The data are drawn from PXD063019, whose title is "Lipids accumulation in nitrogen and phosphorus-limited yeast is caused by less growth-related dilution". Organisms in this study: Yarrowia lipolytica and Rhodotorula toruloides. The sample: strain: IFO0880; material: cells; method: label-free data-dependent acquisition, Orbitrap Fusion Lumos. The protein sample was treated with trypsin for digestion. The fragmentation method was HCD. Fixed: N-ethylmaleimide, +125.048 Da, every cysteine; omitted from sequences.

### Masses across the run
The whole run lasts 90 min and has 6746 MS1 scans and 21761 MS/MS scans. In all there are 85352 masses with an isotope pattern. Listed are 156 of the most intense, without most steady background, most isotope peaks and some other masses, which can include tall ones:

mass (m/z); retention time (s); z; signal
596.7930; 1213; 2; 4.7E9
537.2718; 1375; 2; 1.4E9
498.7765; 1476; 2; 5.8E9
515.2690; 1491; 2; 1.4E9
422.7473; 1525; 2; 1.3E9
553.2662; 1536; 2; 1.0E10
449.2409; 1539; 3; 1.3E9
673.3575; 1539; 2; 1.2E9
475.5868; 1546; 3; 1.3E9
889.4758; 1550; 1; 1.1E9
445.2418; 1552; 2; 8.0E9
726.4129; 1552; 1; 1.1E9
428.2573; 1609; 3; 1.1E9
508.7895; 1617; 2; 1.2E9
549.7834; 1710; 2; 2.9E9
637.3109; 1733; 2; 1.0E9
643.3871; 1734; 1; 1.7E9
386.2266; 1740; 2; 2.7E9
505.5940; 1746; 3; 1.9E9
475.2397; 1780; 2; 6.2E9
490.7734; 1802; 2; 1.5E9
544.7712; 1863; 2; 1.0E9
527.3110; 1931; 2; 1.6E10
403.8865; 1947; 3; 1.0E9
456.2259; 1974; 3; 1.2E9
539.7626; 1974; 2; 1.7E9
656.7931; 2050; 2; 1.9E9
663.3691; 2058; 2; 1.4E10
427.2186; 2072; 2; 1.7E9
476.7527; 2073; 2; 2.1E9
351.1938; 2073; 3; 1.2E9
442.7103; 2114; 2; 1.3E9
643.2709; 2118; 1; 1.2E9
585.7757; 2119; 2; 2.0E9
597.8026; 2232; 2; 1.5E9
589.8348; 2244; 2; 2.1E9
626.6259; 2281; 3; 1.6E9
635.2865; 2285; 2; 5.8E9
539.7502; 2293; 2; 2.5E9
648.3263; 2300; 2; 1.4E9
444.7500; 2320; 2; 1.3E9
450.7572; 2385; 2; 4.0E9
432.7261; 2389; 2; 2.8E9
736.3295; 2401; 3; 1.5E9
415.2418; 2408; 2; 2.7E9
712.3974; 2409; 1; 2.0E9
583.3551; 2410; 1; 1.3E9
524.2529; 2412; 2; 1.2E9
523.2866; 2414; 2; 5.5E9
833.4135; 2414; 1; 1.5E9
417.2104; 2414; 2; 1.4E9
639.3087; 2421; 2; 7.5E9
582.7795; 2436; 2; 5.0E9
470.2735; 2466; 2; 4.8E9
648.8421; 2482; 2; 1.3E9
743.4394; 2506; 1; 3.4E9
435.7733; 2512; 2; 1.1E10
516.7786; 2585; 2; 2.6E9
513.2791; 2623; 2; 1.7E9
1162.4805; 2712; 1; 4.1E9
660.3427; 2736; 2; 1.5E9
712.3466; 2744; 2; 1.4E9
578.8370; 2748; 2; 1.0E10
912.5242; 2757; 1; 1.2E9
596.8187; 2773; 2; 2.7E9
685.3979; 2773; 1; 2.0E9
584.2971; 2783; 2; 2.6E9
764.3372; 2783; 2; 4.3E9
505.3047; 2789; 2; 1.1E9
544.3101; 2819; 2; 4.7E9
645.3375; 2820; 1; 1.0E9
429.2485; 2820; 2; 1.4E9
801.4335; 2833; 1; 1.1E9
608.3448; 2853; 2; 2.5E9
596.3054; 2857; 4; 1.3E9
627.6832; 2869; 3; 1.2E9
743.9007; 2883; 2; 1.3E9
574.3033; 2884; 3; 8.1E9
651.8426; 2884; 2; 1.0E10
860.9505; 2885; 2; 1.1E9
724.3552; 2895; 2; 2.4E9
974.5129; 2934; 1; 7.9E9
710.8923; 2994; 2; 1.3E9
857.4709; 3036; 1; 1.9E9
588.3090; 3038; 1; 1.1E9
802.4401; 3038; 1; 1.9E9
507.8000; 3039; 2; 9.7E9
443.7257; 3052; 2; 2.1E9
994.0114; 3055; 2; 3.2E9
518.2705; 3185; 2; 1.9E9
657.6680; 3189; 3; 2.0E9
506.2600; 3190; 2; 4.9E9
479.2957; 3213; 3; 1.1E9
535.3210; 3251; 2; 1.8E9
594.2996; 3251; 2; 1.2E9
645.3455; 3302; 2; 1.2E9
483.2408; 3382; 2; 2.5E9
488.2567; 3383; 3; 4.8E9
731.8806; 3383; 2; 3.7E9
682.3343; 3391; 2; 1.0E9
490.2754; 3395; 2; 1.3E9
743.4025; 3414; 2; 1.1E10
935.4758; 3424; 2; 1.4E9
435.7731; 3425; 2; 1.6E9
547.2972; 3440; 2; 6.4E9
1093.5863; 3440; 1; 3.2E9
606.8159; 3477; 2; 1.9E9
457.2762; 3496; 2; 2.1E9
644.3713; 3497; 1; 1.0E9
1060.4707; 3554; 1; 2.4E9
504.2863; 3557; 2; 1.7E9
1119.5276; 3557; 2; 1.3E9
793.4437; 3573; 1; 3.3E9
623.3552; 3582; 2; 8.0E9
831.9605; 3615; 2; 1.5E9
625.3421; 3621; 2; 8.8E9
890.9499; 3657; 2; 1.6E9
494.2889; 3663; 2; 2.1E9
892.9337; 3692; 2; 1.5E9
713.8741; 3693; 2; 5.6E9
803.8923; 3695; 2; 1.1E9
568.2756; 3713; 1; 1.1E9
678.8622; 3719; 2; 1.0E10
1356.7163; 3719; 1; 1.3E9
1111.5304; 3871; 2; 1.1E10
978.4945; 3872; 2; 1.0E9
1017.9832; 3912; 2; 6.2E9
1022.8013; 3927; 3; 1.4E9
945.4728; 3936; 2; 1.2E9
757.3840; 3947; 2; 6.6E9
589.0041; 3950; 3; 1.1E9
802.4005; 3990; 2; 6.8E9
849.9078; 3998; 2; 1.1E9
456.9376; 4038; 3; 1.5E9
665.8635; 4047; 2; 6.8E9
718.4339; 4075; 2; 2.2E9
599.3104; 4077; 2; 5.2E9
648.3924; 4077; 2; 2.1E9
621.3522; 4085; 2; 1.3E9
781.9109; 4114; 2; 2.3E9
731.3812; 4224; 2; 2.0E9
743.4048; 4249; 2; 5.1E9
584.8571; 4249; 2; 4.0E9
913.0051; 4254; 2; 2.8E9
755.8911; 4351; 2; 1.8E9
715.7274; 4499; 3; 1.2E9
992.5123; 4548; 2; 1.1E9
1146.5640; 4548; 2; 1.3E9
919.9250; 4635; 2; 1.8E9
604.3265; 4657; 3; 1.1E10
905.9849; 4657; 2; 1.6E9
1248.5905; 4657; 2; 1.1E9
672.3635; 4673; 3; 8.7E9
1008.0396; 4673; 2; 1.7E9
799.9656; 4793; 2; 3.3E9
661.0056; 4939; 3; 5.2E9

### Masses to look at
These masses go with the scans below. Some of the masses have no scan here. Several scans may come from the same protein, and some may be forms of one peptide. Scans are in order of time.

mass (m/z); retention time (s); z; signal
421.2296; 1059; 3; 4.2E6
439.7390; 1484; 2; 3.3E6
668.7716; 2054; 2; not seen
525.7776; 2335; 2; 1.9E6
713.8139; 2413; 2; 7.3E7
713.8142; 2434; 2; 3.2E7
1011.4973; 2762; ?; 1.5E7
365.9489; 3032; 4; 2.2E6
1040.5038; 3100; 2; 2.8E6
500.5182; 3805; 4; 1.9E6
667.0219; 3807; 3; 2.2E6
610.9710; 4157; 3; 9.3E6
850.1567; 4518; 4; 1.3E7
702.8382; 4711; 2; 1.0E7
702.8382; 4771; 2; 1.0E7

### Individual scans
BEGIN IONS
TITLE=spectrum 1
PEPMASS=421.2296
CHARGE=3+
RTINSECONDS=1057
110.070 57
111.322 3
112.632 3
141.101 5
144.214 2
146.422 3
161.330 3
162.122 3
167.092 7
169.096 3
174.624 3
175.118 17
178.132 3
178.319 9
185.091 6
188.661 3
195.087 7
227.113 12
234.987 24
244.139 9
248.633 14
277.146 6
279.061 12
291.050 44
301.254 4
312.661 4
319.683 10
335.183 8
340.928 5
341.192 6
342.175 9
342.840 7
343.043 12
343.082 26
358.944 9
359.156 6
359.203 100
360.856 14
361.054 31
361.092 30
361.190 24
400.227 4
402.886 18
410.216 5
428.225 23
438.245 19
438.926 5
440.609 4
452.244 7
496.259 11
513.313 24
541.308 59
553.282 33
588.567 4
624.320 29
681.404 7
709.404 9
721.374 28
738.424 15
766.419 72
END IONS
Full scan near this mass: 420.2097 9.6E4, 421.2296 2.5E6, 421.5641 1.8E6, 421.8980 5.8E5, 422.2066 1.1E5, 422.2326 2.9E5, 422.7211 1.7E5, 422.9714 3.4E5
Annotation: y1 +R = 175.118, y3 +PS = 359.203, y4 +H = 496.259, y4++ = 248.633, y5 +G = 553.282, y5++ = 277.146, y6 +A = 624.320, y6++ = 312.661, y7 +P = 721.374, y7++ = 361.190, b2 +SR = 244.139, b3 +P = 341.192, b4 +S = 428.225, b5 +L = 541.308, b6++ +P = 319.683, b7 +A = 709.404, b8 +G = 766.419, b9++ +H = 452.244, y3-NH3 = 342.175, b2-NH3 = 227.113, b4-H2O = 410.216, a4 = 400.227, a5 = 513.313, a7 = 681.404, a8 = 738.424, int PA-CO = 141.101, int GH-CO = 167.092, int PA = 169.096, int PS = 185.091, int GH = 195.087, H immonium = 110.070
Match: SRPSLPAGHPSR (99%)
Source protein: Proteophosphoglycan ppg4 (FGENESH: predicted gene_6.331, A0A0K3CF14)

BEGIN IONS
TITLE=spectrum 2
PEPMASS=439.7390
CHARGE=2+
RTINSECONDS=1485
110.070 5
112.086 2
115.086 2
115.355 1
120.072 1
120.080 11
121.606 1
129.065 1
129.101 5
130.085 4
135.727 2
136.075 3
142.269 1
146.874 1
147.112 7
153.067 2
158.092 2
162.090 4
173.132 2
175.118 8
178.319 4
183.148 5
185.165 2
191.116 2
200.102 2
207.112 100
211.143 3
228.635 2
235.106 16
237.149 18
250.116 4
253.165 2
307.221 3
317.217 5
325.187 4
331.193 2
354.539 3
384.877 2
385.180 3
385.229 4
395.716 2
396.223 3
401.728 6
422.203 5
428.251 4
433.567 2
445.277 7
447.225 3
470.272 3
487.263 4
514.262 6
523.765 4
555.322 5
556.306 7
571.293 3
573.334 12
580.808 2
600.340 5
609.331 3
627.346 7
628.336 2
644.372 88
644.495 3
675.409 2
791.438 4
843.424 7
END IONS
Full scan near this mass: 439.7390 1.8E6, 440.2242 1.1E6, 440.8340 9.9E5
Annotation: y1 +K = 147.112, y3 +GI = 317.217, y4 +Q = 445.277, y5 +Q = 573.334, y6 +A = 644.372, y7 +F = 791.438, y7++ = 396.223, b2 +SF = 235.106, y1-H2O = 129.101, y1-NH3 = 130.085, y4-NH3 = 428.251, y5-NH3 = 556.306, y6-NH3 = 627.346, a2 = 207.112, int AQ = 200.102, int AQQG = 385.180, F immonium = 120.080
Match: SFAQQGIK (95%)
Source protein: FGENESH: predicted gene_8.64 protein (FGENESH: predicted gene_8.64, A0A0K3CHG0)

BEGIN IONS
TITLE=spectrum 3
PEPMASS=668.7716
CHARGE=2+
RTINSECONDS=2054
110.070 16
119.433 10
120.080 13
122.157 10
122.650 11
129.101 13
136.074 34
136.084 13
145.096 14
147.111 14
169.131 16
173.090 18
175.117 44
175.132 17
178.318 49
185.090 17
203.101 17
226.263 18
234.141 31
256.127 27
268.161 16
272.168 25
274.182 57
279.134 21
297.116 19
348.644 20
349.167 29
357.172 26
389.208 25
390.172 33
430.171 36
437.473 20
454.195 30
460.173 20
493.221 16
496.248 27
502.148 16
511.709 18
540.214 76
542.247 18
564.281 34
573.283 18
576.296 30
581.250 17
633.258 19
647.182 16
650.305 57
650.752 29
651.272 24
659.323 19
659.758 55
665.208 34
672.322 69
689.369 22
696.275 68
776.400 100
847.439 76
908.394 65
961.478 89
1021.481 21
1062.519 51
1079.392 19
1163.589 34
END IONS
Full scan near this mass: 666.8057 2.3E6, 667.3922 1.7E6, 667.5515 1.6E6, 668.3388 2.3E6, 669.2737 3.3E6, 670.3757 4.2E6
Annotation: nothing assigned
Match: no reliable match

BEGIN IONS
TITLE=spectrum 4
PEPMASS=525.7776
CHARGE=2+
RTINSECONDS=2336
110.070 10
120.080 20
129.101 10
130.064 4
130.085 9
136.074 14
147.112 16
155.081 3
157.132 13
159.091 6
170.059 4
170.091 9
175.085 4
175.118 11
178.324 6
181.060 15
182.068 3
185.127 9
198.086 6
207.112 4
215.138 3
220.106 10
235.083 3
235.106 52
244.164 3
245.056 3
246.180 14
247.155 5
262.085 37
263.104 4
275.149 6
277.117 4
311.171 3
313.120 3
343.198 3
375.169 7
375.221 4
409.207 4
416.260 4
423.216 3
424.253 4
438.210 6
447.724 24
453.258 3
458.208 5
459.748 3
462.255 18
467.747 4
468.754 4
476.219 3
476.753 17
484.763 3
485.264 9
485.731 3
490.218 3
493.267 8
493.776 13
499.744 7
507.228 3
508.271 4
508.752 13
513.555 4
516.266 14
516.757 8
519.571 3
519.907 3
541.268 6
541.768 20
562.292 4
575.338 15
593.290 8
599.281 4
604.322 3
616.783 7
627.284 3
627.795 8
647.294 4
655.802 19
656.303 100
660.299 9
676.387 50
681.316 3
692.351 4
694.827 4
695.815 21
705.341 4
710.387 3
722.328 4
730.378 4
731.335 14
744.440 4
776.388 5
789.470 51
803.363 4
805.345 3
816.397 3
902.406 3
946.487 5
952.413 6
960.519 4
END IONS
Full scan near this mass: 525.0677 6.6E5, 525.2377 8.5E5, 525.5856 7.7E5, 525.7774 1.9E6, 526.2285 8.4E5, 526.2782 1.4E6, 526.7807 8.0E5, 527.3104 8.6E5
Annotation: y1 +K = 147.112, y2 +V = 246.180, y3 +E = 375.221, y4 +S = 462.255, y5 +I = 575.338, y6 +T = 676.387, y7 +L = 789.470, y8++ +M[Oxidation] = 468.754, b2 +NM[Oxidation] = 262.085, b3 +L = 375.169, b4 +T = 476.219, y1-H2O = 129.101, y1-NH3 = 130.085, y8-H2O++ = 459.748, b2-CH4SO = 198.086, b2-NH3 = 245.056, b3-CH4SO = 311.171, b4-H2O = 458.208, precursor-CH4SO++ = 493.776
Match: NM[Oxidation]LTISEVK (99%)
Source protein: RHTO0S04e06128g1_1 (RHTO0S_04e06128g, A0A061APT5)

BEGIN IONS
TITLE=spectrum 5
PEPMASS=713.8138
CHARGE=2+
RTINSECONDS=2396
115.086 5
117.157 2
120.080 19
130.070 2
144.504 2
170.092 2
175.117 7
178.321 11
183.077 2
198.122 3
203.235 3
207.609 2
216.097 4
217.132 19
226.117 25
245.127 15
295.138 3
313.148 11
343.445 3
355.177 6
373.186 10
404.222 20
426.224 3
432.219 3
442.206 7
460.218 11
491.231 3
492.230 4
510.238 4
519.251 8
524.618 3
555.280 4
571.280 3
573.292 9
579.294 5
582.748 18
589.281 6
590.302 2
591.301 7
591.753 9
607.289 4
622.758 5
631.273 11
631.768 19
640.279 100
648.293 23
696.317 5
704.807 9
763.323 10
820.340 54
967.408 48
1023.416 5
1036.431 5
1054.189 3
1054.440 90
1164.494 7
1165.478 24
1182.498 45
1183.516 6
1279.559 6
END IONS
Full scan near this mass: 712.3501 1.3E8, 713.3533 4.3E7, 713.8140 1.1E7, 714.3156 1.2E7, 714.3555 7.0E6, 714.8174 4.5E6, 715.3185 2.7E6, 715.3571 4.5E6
Annotation: y1 +R = 175.117, y3 +TQ = 404.222, y4 +D = 519.251, y5 +E = 648.293, y6 +D = 763.323, y7 +G = 820.340, y8 +F = 967.408, y9 +S = 1054.440, y10 +Q = 1182.498, y10++ = 591.753, y11 +P = 1279.559, y11++ = 640.279, b2 +FP = 245.127, b3 +Q = 373.186, b4 +S = 460.218, b5 +F = 607.289, y9-H2O = 1036.431, y10-H2O = 1164.494, y10-NH3 = 1165.478, y10-H2O++ = 582.748, y11-NH3++ = 631.768, b3-H2O = 355.177, b4-H2O = 442.206, b5-H2O = 589.281, a2 = 217.132, a5 = 579.294, precursor-H2O++ = 704.807, int PQ-CO = 198.122, int QS = 216.097, int PQ = 226.117, int PQS-H2O = 295.138, int PQS = 313.148, F immonium = 120.080
Match: FPQSFGDEDTQR (99%)
Source protein: RHTO0S04e06128g1_1 (RHTO0S_04e06128g, A0A061APT5)

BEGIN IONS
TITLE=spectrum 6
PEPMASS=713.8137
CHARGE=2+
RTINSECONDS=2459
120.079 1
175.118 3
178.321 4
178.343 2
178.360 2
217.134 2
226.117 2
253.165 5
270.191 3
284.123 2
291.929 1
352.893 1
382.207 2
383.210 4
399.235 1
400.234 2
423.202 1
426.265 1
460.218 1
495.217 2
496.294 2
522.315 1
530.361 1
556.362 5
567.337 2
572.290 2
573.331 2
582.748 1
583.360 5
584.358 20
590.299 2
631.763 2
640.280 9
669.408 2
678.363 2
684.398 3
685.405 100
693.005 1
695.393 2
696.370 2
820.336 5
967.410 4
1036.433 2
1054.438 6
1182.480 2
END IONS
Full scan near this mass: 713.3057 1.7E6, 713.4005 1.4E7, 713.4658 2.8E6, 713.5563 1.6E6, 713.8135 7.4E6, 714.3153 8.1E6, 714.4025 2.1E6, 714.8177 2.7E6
Same precursor as scan 5. Recurring here: scan 5's b4, y1, y7, y8, y9, y10 and y11++.
Annotation: y1 +R = 175.118, y7 = 820.336, y8 +F = 967.410, y9 +S = 1054.438, y10 +Q = 1182.480, y11++ +P = 640.280, b4 = 460.218, y9-H2O = 1036.433, y10-H2O++ = 582.748, y11-NH3++ = 631.763, a2 = 217.134, F immonium = 120.079
Match: FPQSFGDEDTQR (99%)
Source protein: RHTO0S04e06128g1_1 (RHTO0S_04e06128g, A0A061APT5)

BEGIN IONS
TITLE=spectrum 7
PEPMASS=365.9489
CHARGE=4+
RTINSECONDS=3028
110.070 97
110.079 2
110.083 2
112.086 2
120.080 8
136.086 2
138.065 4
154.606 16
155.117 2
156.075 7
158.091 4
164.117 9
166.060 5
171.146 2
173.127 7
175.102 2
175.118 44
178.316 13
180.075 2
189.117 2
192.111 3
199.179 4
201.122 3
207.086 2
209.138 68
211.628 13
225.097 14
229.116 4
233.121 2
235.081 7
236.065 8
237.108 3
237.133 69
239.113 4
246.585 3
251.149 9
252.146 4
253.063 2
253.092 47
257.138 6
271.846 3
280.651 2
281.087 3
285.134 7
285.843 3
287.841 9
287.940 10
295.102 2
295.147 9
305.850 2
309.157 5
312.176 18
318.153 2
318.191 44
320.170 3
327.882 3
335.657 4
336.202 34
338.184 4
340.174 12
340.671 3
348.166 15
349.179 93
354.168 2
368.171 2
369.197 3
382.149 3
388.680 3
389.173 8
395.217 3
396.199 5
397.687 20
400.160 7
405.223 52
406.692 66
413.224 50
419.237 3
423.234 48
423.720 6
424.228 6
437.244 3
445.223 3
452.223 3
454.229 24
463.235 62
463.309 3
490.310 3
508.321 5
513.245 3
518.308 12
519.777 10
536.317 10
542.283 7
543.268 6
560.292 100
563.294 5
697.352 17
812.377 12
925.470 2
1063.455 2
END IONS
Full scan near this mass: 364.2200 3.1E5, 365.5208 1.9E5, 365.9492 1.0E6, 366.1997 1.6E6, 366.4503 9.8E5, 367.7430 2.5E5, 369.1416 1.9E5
Annotation: y1 +R = 175.118, y2 +H = 312.176, y3 +T = 413.224, y4 +F = 560.292, y4++ = 280.651, y5 +H = 697.352, y5++ = 349.179, y5+++ = 233.121, y6 +D = 812.377, y6++ = 406.692, y7 +L = 925.470, y7++ = 463.235, y7+++ = 309.157, y8++ +L = 519.777, y9++ +S = 563.294, b2 +HV = 237.133, b3 +V = 336.202, b4 +S = 423.234, b5 +L = 536.317, y1-NH3 = 158.091, y2-NH3 = 295.147, y3-H2O = 395.217, y3-NH3 = 396.199, y4-H2O = 542.283, y4-NH3 = 543.268, y5-H2O++ = 340.174, y5-NH3++ = 340.671, y6-H2O++ = 397.687, y7-H2O++ = 454.229, b3-H2O = 318.191, b4-H2O = 405.223, b5-H2O = 518.308, a2 = 209.138, a5 = 508.321, int SL-CO = 173.127, int SL = 201.122, int DH-CO = 225.097, int LD = 229.116, int TH = 239.113, int DH = 253.092, int HF-CO = 257.138, int HF = 285.134, int DHF = 400.160, int LDHF = 513.245, H immonium = 110.070, R-NH3 immonium = 112.086, F immonium = 120.080
Match: HVVSLLDHFTHR (99%)
Source protein: non-specific serine/threonine protein kinase (FGENESH: predicted gene_6.224, A0A0K3CJT3)

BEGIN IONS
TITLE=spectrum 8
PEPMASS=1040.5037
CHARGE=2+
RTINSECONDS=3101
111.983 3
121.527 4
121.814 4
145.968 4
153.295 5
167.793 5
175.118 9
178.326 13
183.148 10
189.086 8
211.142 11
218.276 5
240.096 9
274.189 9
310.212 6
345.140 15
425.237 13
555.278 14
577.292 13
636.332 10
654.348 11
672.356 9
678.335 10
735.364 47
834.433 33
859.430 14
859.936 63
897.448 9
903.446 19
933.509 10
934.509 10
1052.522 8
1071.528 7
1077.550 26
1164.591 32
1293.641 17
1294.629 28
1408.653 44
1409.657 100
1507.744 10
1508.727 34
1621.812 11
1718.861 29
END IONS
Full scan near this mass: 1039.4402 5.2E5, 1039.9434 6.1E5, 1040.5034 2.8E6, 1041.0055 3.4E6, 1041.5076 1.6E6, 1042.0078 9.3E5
Annotation: y1 +R = 175.118, y2 +V = 274.189, y5 +SSE = 577.292, y6 +T = 678.335, y7 +G = 735.364, y8 +V = 834.433, y9 +V = 933.509, y11 +GS = 1077.550, y12 +S = 1164.591, y13 +E = 1293.641, y14 +D = 1408.653, y15 +V = 1507.744, y17++ +PL = 859.430, b2 +ST = 189.086, b7 = 672.356, b4-H2O = 345.140, b6-H2O = 555.278, b7-H2O = 654.348, int PL-CO = 183.148, int PL = 211.142, int PLV = 310.212, int PLVD = 425.237, y9 M+1 = 934.509
Match: STSSPLVDESGSVVGTSSEVR (99%)
Source protein: BY PROTMAP: gi|472587681|gb|EMS25177.1| C6 transcription factor [Rhodosporidium toruloides NP11] gi|647398737|emb|CDR42935.1| RHTO0S07e05666g1_1 [Rhodosporidium toruloides] (FGENESH: predicted gene_7.168, A0A0K3CH48)

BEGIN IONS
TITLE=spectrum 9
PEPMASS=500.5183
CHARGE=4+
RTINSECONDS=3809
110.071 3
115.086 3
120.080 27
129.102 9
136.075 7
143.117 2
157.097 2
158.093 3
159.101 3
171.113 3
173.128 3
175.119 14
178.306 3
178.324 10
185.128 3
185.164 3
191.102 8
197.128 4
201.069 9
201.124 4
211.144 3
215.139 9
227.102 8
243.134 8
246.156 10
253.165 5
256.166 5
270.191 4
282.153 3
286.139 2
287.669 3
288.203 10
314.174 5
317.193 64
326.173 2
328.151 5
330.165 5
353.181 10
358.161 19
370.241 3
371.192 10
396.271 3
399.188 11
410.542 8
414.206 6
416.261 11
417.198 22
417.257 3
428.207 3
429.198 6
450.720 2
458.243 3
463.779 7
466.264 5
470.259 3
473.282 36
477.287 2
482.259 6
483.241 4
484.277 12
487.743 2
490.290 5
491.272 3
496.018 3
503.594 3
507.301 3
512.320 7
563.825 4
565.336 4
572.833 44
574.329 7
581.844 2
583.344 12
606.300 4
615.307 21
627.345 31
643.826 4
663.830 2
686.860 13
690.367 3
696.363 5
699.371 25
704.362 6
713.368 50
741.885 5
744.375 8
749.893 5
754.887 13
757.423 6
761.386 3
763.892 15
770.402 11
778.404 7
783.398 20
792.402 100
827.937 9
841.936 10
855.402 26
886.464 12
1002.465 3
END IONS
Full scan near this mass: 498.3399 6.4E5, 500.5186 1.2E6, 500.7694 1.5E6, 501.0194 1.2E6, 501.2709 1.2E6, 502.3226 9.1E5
Annotation: y1 +R = 175.119, y2 +A = 246.156, y3 +A = 317.193, y3++ = 159.101, y4 +V = 416.261, y5 +G = 473.282, y6 +T = 574.329, y6++ = 287.669, y9++ +RPV = 463.779, y11++ +FA = 572.833, y12++ +C = 686.860, y12+++ = 458.243, y13++ +D = 744.375, b2 +LR = 270.191, b4 +LE = 512.320, b5 +D = 627.345, b5++ = 314.174, b6 +C = 855.402, b6++ = 428.207, b7 +F = 1002.465, b9++ +AR = 615.307, b9+++ = 410.542, b10++ +P = 663.830, b11++ +V = 713.368, b12++ +T = 763.892, b13++ +G = 792.402, b14++ +V = 841.936, y1-NH3 = 158.093, y10-H2O++ = 490.290, y11-H2O++ = 563.825, b2-NH3 = 253.165, b9-H2O++ = 606.300, b11-H2O++ = 704.362, b12-H2O++ = 754.887, b13-H2O++ = 783.398, precursor-H2O++++ = 496.018, int GV-CO = 129.102, int VA-CO = 143.117, int GV = 157.097, int VA = 171.113, int VT-CO = 173.128, int PV = 197.128, int VT = 201.124, int LE-CO = 215.139, int LE = 243.134, int LED = 358.161, F immonium = 120.080
Match: LRLEDCFARPVTGVAAR (99%)
Source protein: serine C-palmitoyltransferase (FGENESH: predicted gene_10.103, A0A0K3CLU2)

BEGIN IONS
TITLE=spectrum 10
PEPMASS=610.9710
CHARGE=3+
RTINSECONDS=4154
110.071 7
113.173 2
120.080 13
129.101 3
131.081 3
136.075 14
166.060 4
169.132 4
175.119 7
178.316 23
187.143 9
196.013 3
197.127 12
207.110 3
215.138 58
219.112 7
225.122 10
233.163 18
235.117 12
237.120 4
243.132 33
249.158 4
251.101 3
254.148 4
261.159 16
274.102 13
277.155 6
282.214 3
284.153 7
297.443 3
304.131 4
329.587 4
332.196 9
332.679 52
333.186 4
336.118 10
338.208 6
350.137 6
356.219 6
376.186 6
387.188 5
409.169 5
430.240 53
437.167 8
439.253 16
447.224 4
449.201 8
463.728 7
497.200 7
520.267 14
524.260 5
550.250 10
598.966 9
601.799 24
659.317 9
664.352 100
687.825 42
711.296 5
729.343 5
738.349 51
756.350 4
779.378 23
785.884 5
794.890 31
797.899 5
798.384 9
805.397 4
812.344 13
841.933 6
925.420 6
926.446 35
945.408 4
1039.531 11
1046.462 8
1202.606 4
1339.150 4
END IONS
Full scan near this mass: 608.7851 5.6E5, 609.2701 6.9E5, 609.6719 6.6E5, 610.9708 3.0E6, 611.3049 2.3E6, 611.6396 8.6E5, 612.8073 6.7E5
Annotation: y1 +R = 175.119, y3 +GT = 333.186, y4 +P = 430.240, y5++ +H = 284.153, y6 +P = 664.352, y6++ = 332.679, y7 +D = 779.378, y8 +F = 926.446, y8++ = 463.728, y9 +L = 1039.531, y9++ = 520.267, y10++ +Y = 601.799, y11++ +D = 659.317, y12++ +G = 687.825, y13++ +T = 738.349, y14++ +L = 794.890, b2 +EL = 243.132, b3 +L = 356.219, y4-NH3++ = 207.110, y13-H2O++ = 729.343, y14-H2O++ = 785.884, b2-H2O = 225.122, b3-H2O = 338.208, b4-H2O = 439.253, a2 = 215.138, int LF-CO = 233.163, int PH = 235.117, int YL-CO = 249.158, int LF = 261.159, int TGD = 274.102, int YL = 277.155, int GDY = 336.118, int LFD = 376.186, int LTGD = 387.188, int TGDY = 437.167, int GDYL = 449.201, H immonium = 110.071, F immonium = 120.080, Y immonium = 136.075
Match: ELLTGDYLFDPHPGTR (99%)
Source protein: non-specific serine/threonine protein kinase (FGENESH: predicted gene_6.224, A0A0K3CJT3)

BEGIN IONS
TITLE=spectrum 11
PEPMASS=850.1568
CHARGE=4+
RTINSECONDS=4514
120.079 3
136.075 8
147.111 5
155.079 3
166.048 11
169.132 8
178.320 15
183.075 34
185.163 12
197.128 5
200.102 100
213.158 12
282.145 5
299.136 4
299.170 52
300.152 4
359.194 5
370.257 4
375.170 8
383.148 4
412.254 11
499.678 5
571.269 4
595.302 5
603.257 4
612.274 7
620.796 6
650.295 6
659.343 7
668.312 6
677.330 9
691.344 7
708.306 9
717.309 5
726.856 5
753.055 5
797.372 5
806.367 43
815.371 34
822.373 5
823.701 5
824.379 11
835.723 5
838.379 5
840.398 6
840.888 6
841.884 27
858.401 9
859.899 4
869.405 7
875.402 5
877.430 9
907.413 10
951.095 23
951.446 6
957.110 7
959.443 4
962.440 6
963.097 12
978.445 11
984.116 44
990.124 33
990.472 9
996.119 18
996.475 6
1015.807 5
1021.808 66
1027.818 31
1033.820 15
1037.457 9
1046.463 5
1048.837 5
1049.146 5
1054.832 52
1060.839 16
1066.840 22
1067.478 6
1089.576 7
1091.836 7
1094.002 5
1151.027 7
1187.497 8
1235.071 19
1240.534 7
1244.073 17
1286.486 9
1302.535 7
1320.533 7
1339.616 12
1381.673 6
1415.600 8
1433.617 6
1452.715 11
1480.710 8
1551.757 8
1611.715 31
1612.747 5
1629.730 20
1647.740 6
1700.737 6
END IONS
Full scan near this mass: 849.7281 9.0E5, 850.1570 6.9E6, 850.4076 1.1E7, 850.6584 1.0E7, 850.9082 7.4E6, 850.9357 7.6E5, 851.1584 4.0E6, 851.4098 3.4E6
Annotation: nothing assigned
Match: not identified

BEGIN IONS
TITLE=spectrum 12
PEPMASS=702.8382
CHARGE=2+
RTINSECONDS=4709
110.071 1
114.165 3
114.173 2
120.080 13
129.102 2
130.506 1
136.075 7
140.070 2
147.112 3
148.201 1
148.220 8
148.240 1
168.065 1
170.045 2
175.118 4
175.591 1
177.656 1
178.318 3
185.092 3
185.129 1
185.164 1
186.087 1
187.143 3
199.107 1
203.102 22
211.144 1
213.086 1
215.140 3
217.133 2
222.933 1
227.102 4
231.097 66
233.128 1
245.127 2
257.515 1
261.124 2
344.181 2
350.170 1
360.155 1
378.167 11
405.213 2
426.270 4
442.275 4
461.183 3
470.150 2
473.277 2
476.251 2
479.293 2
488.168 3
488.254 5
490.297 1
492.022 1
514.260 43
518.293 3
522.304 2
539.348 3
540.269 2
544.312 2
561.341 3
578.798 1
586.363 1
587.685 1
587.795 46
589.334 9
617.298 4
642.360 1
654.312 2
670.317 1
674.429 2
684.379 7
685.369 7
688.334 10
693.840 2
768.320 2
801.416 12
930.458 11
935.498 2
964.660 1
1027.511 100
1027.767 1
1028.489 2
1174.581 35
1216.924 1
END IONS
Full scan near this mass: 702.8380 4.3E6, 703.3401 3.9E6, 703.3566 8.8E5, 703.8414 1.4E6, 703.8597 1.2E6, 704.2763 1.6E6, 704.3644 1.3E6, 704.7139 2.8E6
Annotation: y1 +K = 147.112, y3 +CL = 488.254, y4 +E = 617.298, y5 +A = 688.334, y6 +L = 801.416, y7 +E = 930.458, y8 +P = 1027.511, y8++ = 514.260, y9 +F = 1174.581, y9++ = 587.795, b2 +TE = 231.097, b3 +F = 378.167, y1-H2O = 129.102, y5-H2O = 670.317, b2-H2O = 213.086, b3-H2O = 360.155, a2 = 203.102, a3 = 350.170, precursor-H2O++ = 693.840, int LA = 185.129, int PE-CO = 199.107, int FP-CO = 217.133, int PE = 227.102, int FP = 245.127, int PELAE = 540.269, int PELAEC = 768.320, F immonium = 120.080
Match: TEFPELAECLK (99%)
Source protein: RHTO0S07e07514g1_1 (RHTO0S_07e07514g, A0A061B830)

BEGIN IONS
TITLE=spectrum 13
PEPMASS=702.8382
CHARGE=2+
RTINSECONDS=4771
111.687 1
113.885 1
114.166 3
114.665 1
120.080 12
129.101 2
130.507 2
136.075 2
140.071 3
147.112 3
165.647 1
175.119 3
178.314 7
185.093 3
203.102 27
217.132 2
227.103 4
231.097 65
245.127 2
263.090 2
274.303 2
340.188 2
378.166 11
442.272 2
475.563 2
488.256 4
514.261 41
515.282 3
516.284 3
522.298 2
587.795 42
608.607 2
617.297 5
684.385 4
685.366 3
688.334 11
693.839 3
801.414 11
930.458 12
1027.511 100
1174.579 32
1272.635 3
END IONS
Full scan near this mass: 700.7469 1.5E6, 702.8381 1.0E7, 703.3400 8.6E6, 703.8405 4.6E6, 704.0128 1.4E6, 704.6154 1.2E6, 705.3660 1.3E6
Same precursor as scan 12. Shared peaks include that scan's y4, y5, y6, y7, y8, y8++, y9 and y9++.
Annotation: y1 +K = 147.112, y3 +CL = 488.256, y4 +E = 617.297, y5 +A = 688.334, y6 +L = 801.414, y7 +E = 930.458, y8 +P = 1027.511, y8++ = 514.261, y9 +F = 1174.579, y9++ = 587.795, b2 +TE = 231.097, b3 +F = 378.166, y1-H2O = 129.101, a2 = 203.102, precursor-H2O++ = 693.839, int FP-CO = 217.132, int PE = 227.103, int FP = 245.127, int PEL = 340.188, F immonium = 120.080
Match: TEFPELAECLK (99%)
Source protein: RHTO0S07e07514g1_1 (RHTO0S_07e07514g, A0A061B830)

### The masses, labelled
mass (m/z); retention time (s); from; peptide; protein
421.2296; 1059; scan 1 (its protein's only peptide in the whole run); SRPSLPAGHPSR; Proteophosphoglycan ppg4 (A0A0K3CF14) (rests on one peptide)
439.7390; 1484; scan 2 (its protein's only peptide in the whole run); SFAQQGIK; FGENESH: predicted gene_8.64 protein (A0A0K3CHG0) (rests on one peptide)
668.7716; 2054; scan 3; unknown; -
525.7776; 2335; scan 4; NM[Oxidation]LTISEVK; RHTO0S04e06128g1_1 (A0A061APT5)
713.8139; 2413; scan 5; FPQSFGDEDTQR; RHTO0S04e06128g1_1 (A0A061APT5)
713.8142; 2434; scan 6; FPQSFGDEDTQR; RHTO0S04e06128g1_1 (A0A061APT5)
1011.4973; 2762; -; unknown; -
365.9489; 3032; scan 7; HVVSLLDHFTHR; non-specific serine/threonine protein kinase (A0A0K3CJT3)
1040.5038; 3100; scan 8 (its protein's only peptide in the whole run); STSSPLVDESGSVVGTSSEVR; BY PROTMAP: gi|472587681|gb|EMS25177.1| C6 transcription factor [Rhodosporidium toruloides NP11] gi|647398737|emb|CDR42935.1| RHTO0S07e05666g1_1 [Rhodosporidium toruloides] (A0A0K3CH48) (rests on one peptide)
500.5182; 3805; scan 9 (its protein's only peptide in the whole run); LRLEDCFARPVTGVAAR; serine C-palmitoyltransferase (A0A0K3CLU2) (rests on one peptide)
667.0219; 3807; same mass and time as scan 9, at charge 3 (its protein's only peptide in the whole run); LRLEDCFARPVTGVAAR; serine C-palmitoyltransferase (A0A0K3CLU2) (rests on one peptide)
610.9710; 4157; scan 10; ELLTGDYLFDPHPGTR; non-specific serine/threonine protein kinase (A0A0K3CJT3)
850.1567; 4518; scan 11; unknown; -
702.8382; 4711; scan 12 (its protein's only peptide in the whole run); TEFPELAECLK; RHTO0S07e07514g1_1 (A0A061B830) (rests on one peptide)
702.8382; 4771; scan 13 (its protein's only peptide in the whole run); TEFPELAECLK; RHTO0S07e07514g1_1 (A0A061B830) (rests on one peptide)

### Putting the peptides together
- Scans 4, 5 and 6: 2 peptides of RHTO0S04e06128g1_1 (RHTO0S_04e06128g, A0A061APT5). These scans cover residues 20-40 of its 137 residues.
- Scans 7 and 10: 2 peptides of non-specific serine/threonine protein kinase (FGENESH: predicted gene_6.224, A0A0K3CJT3). These scans cover residues 264-275 and 623-638 of its 823 residues.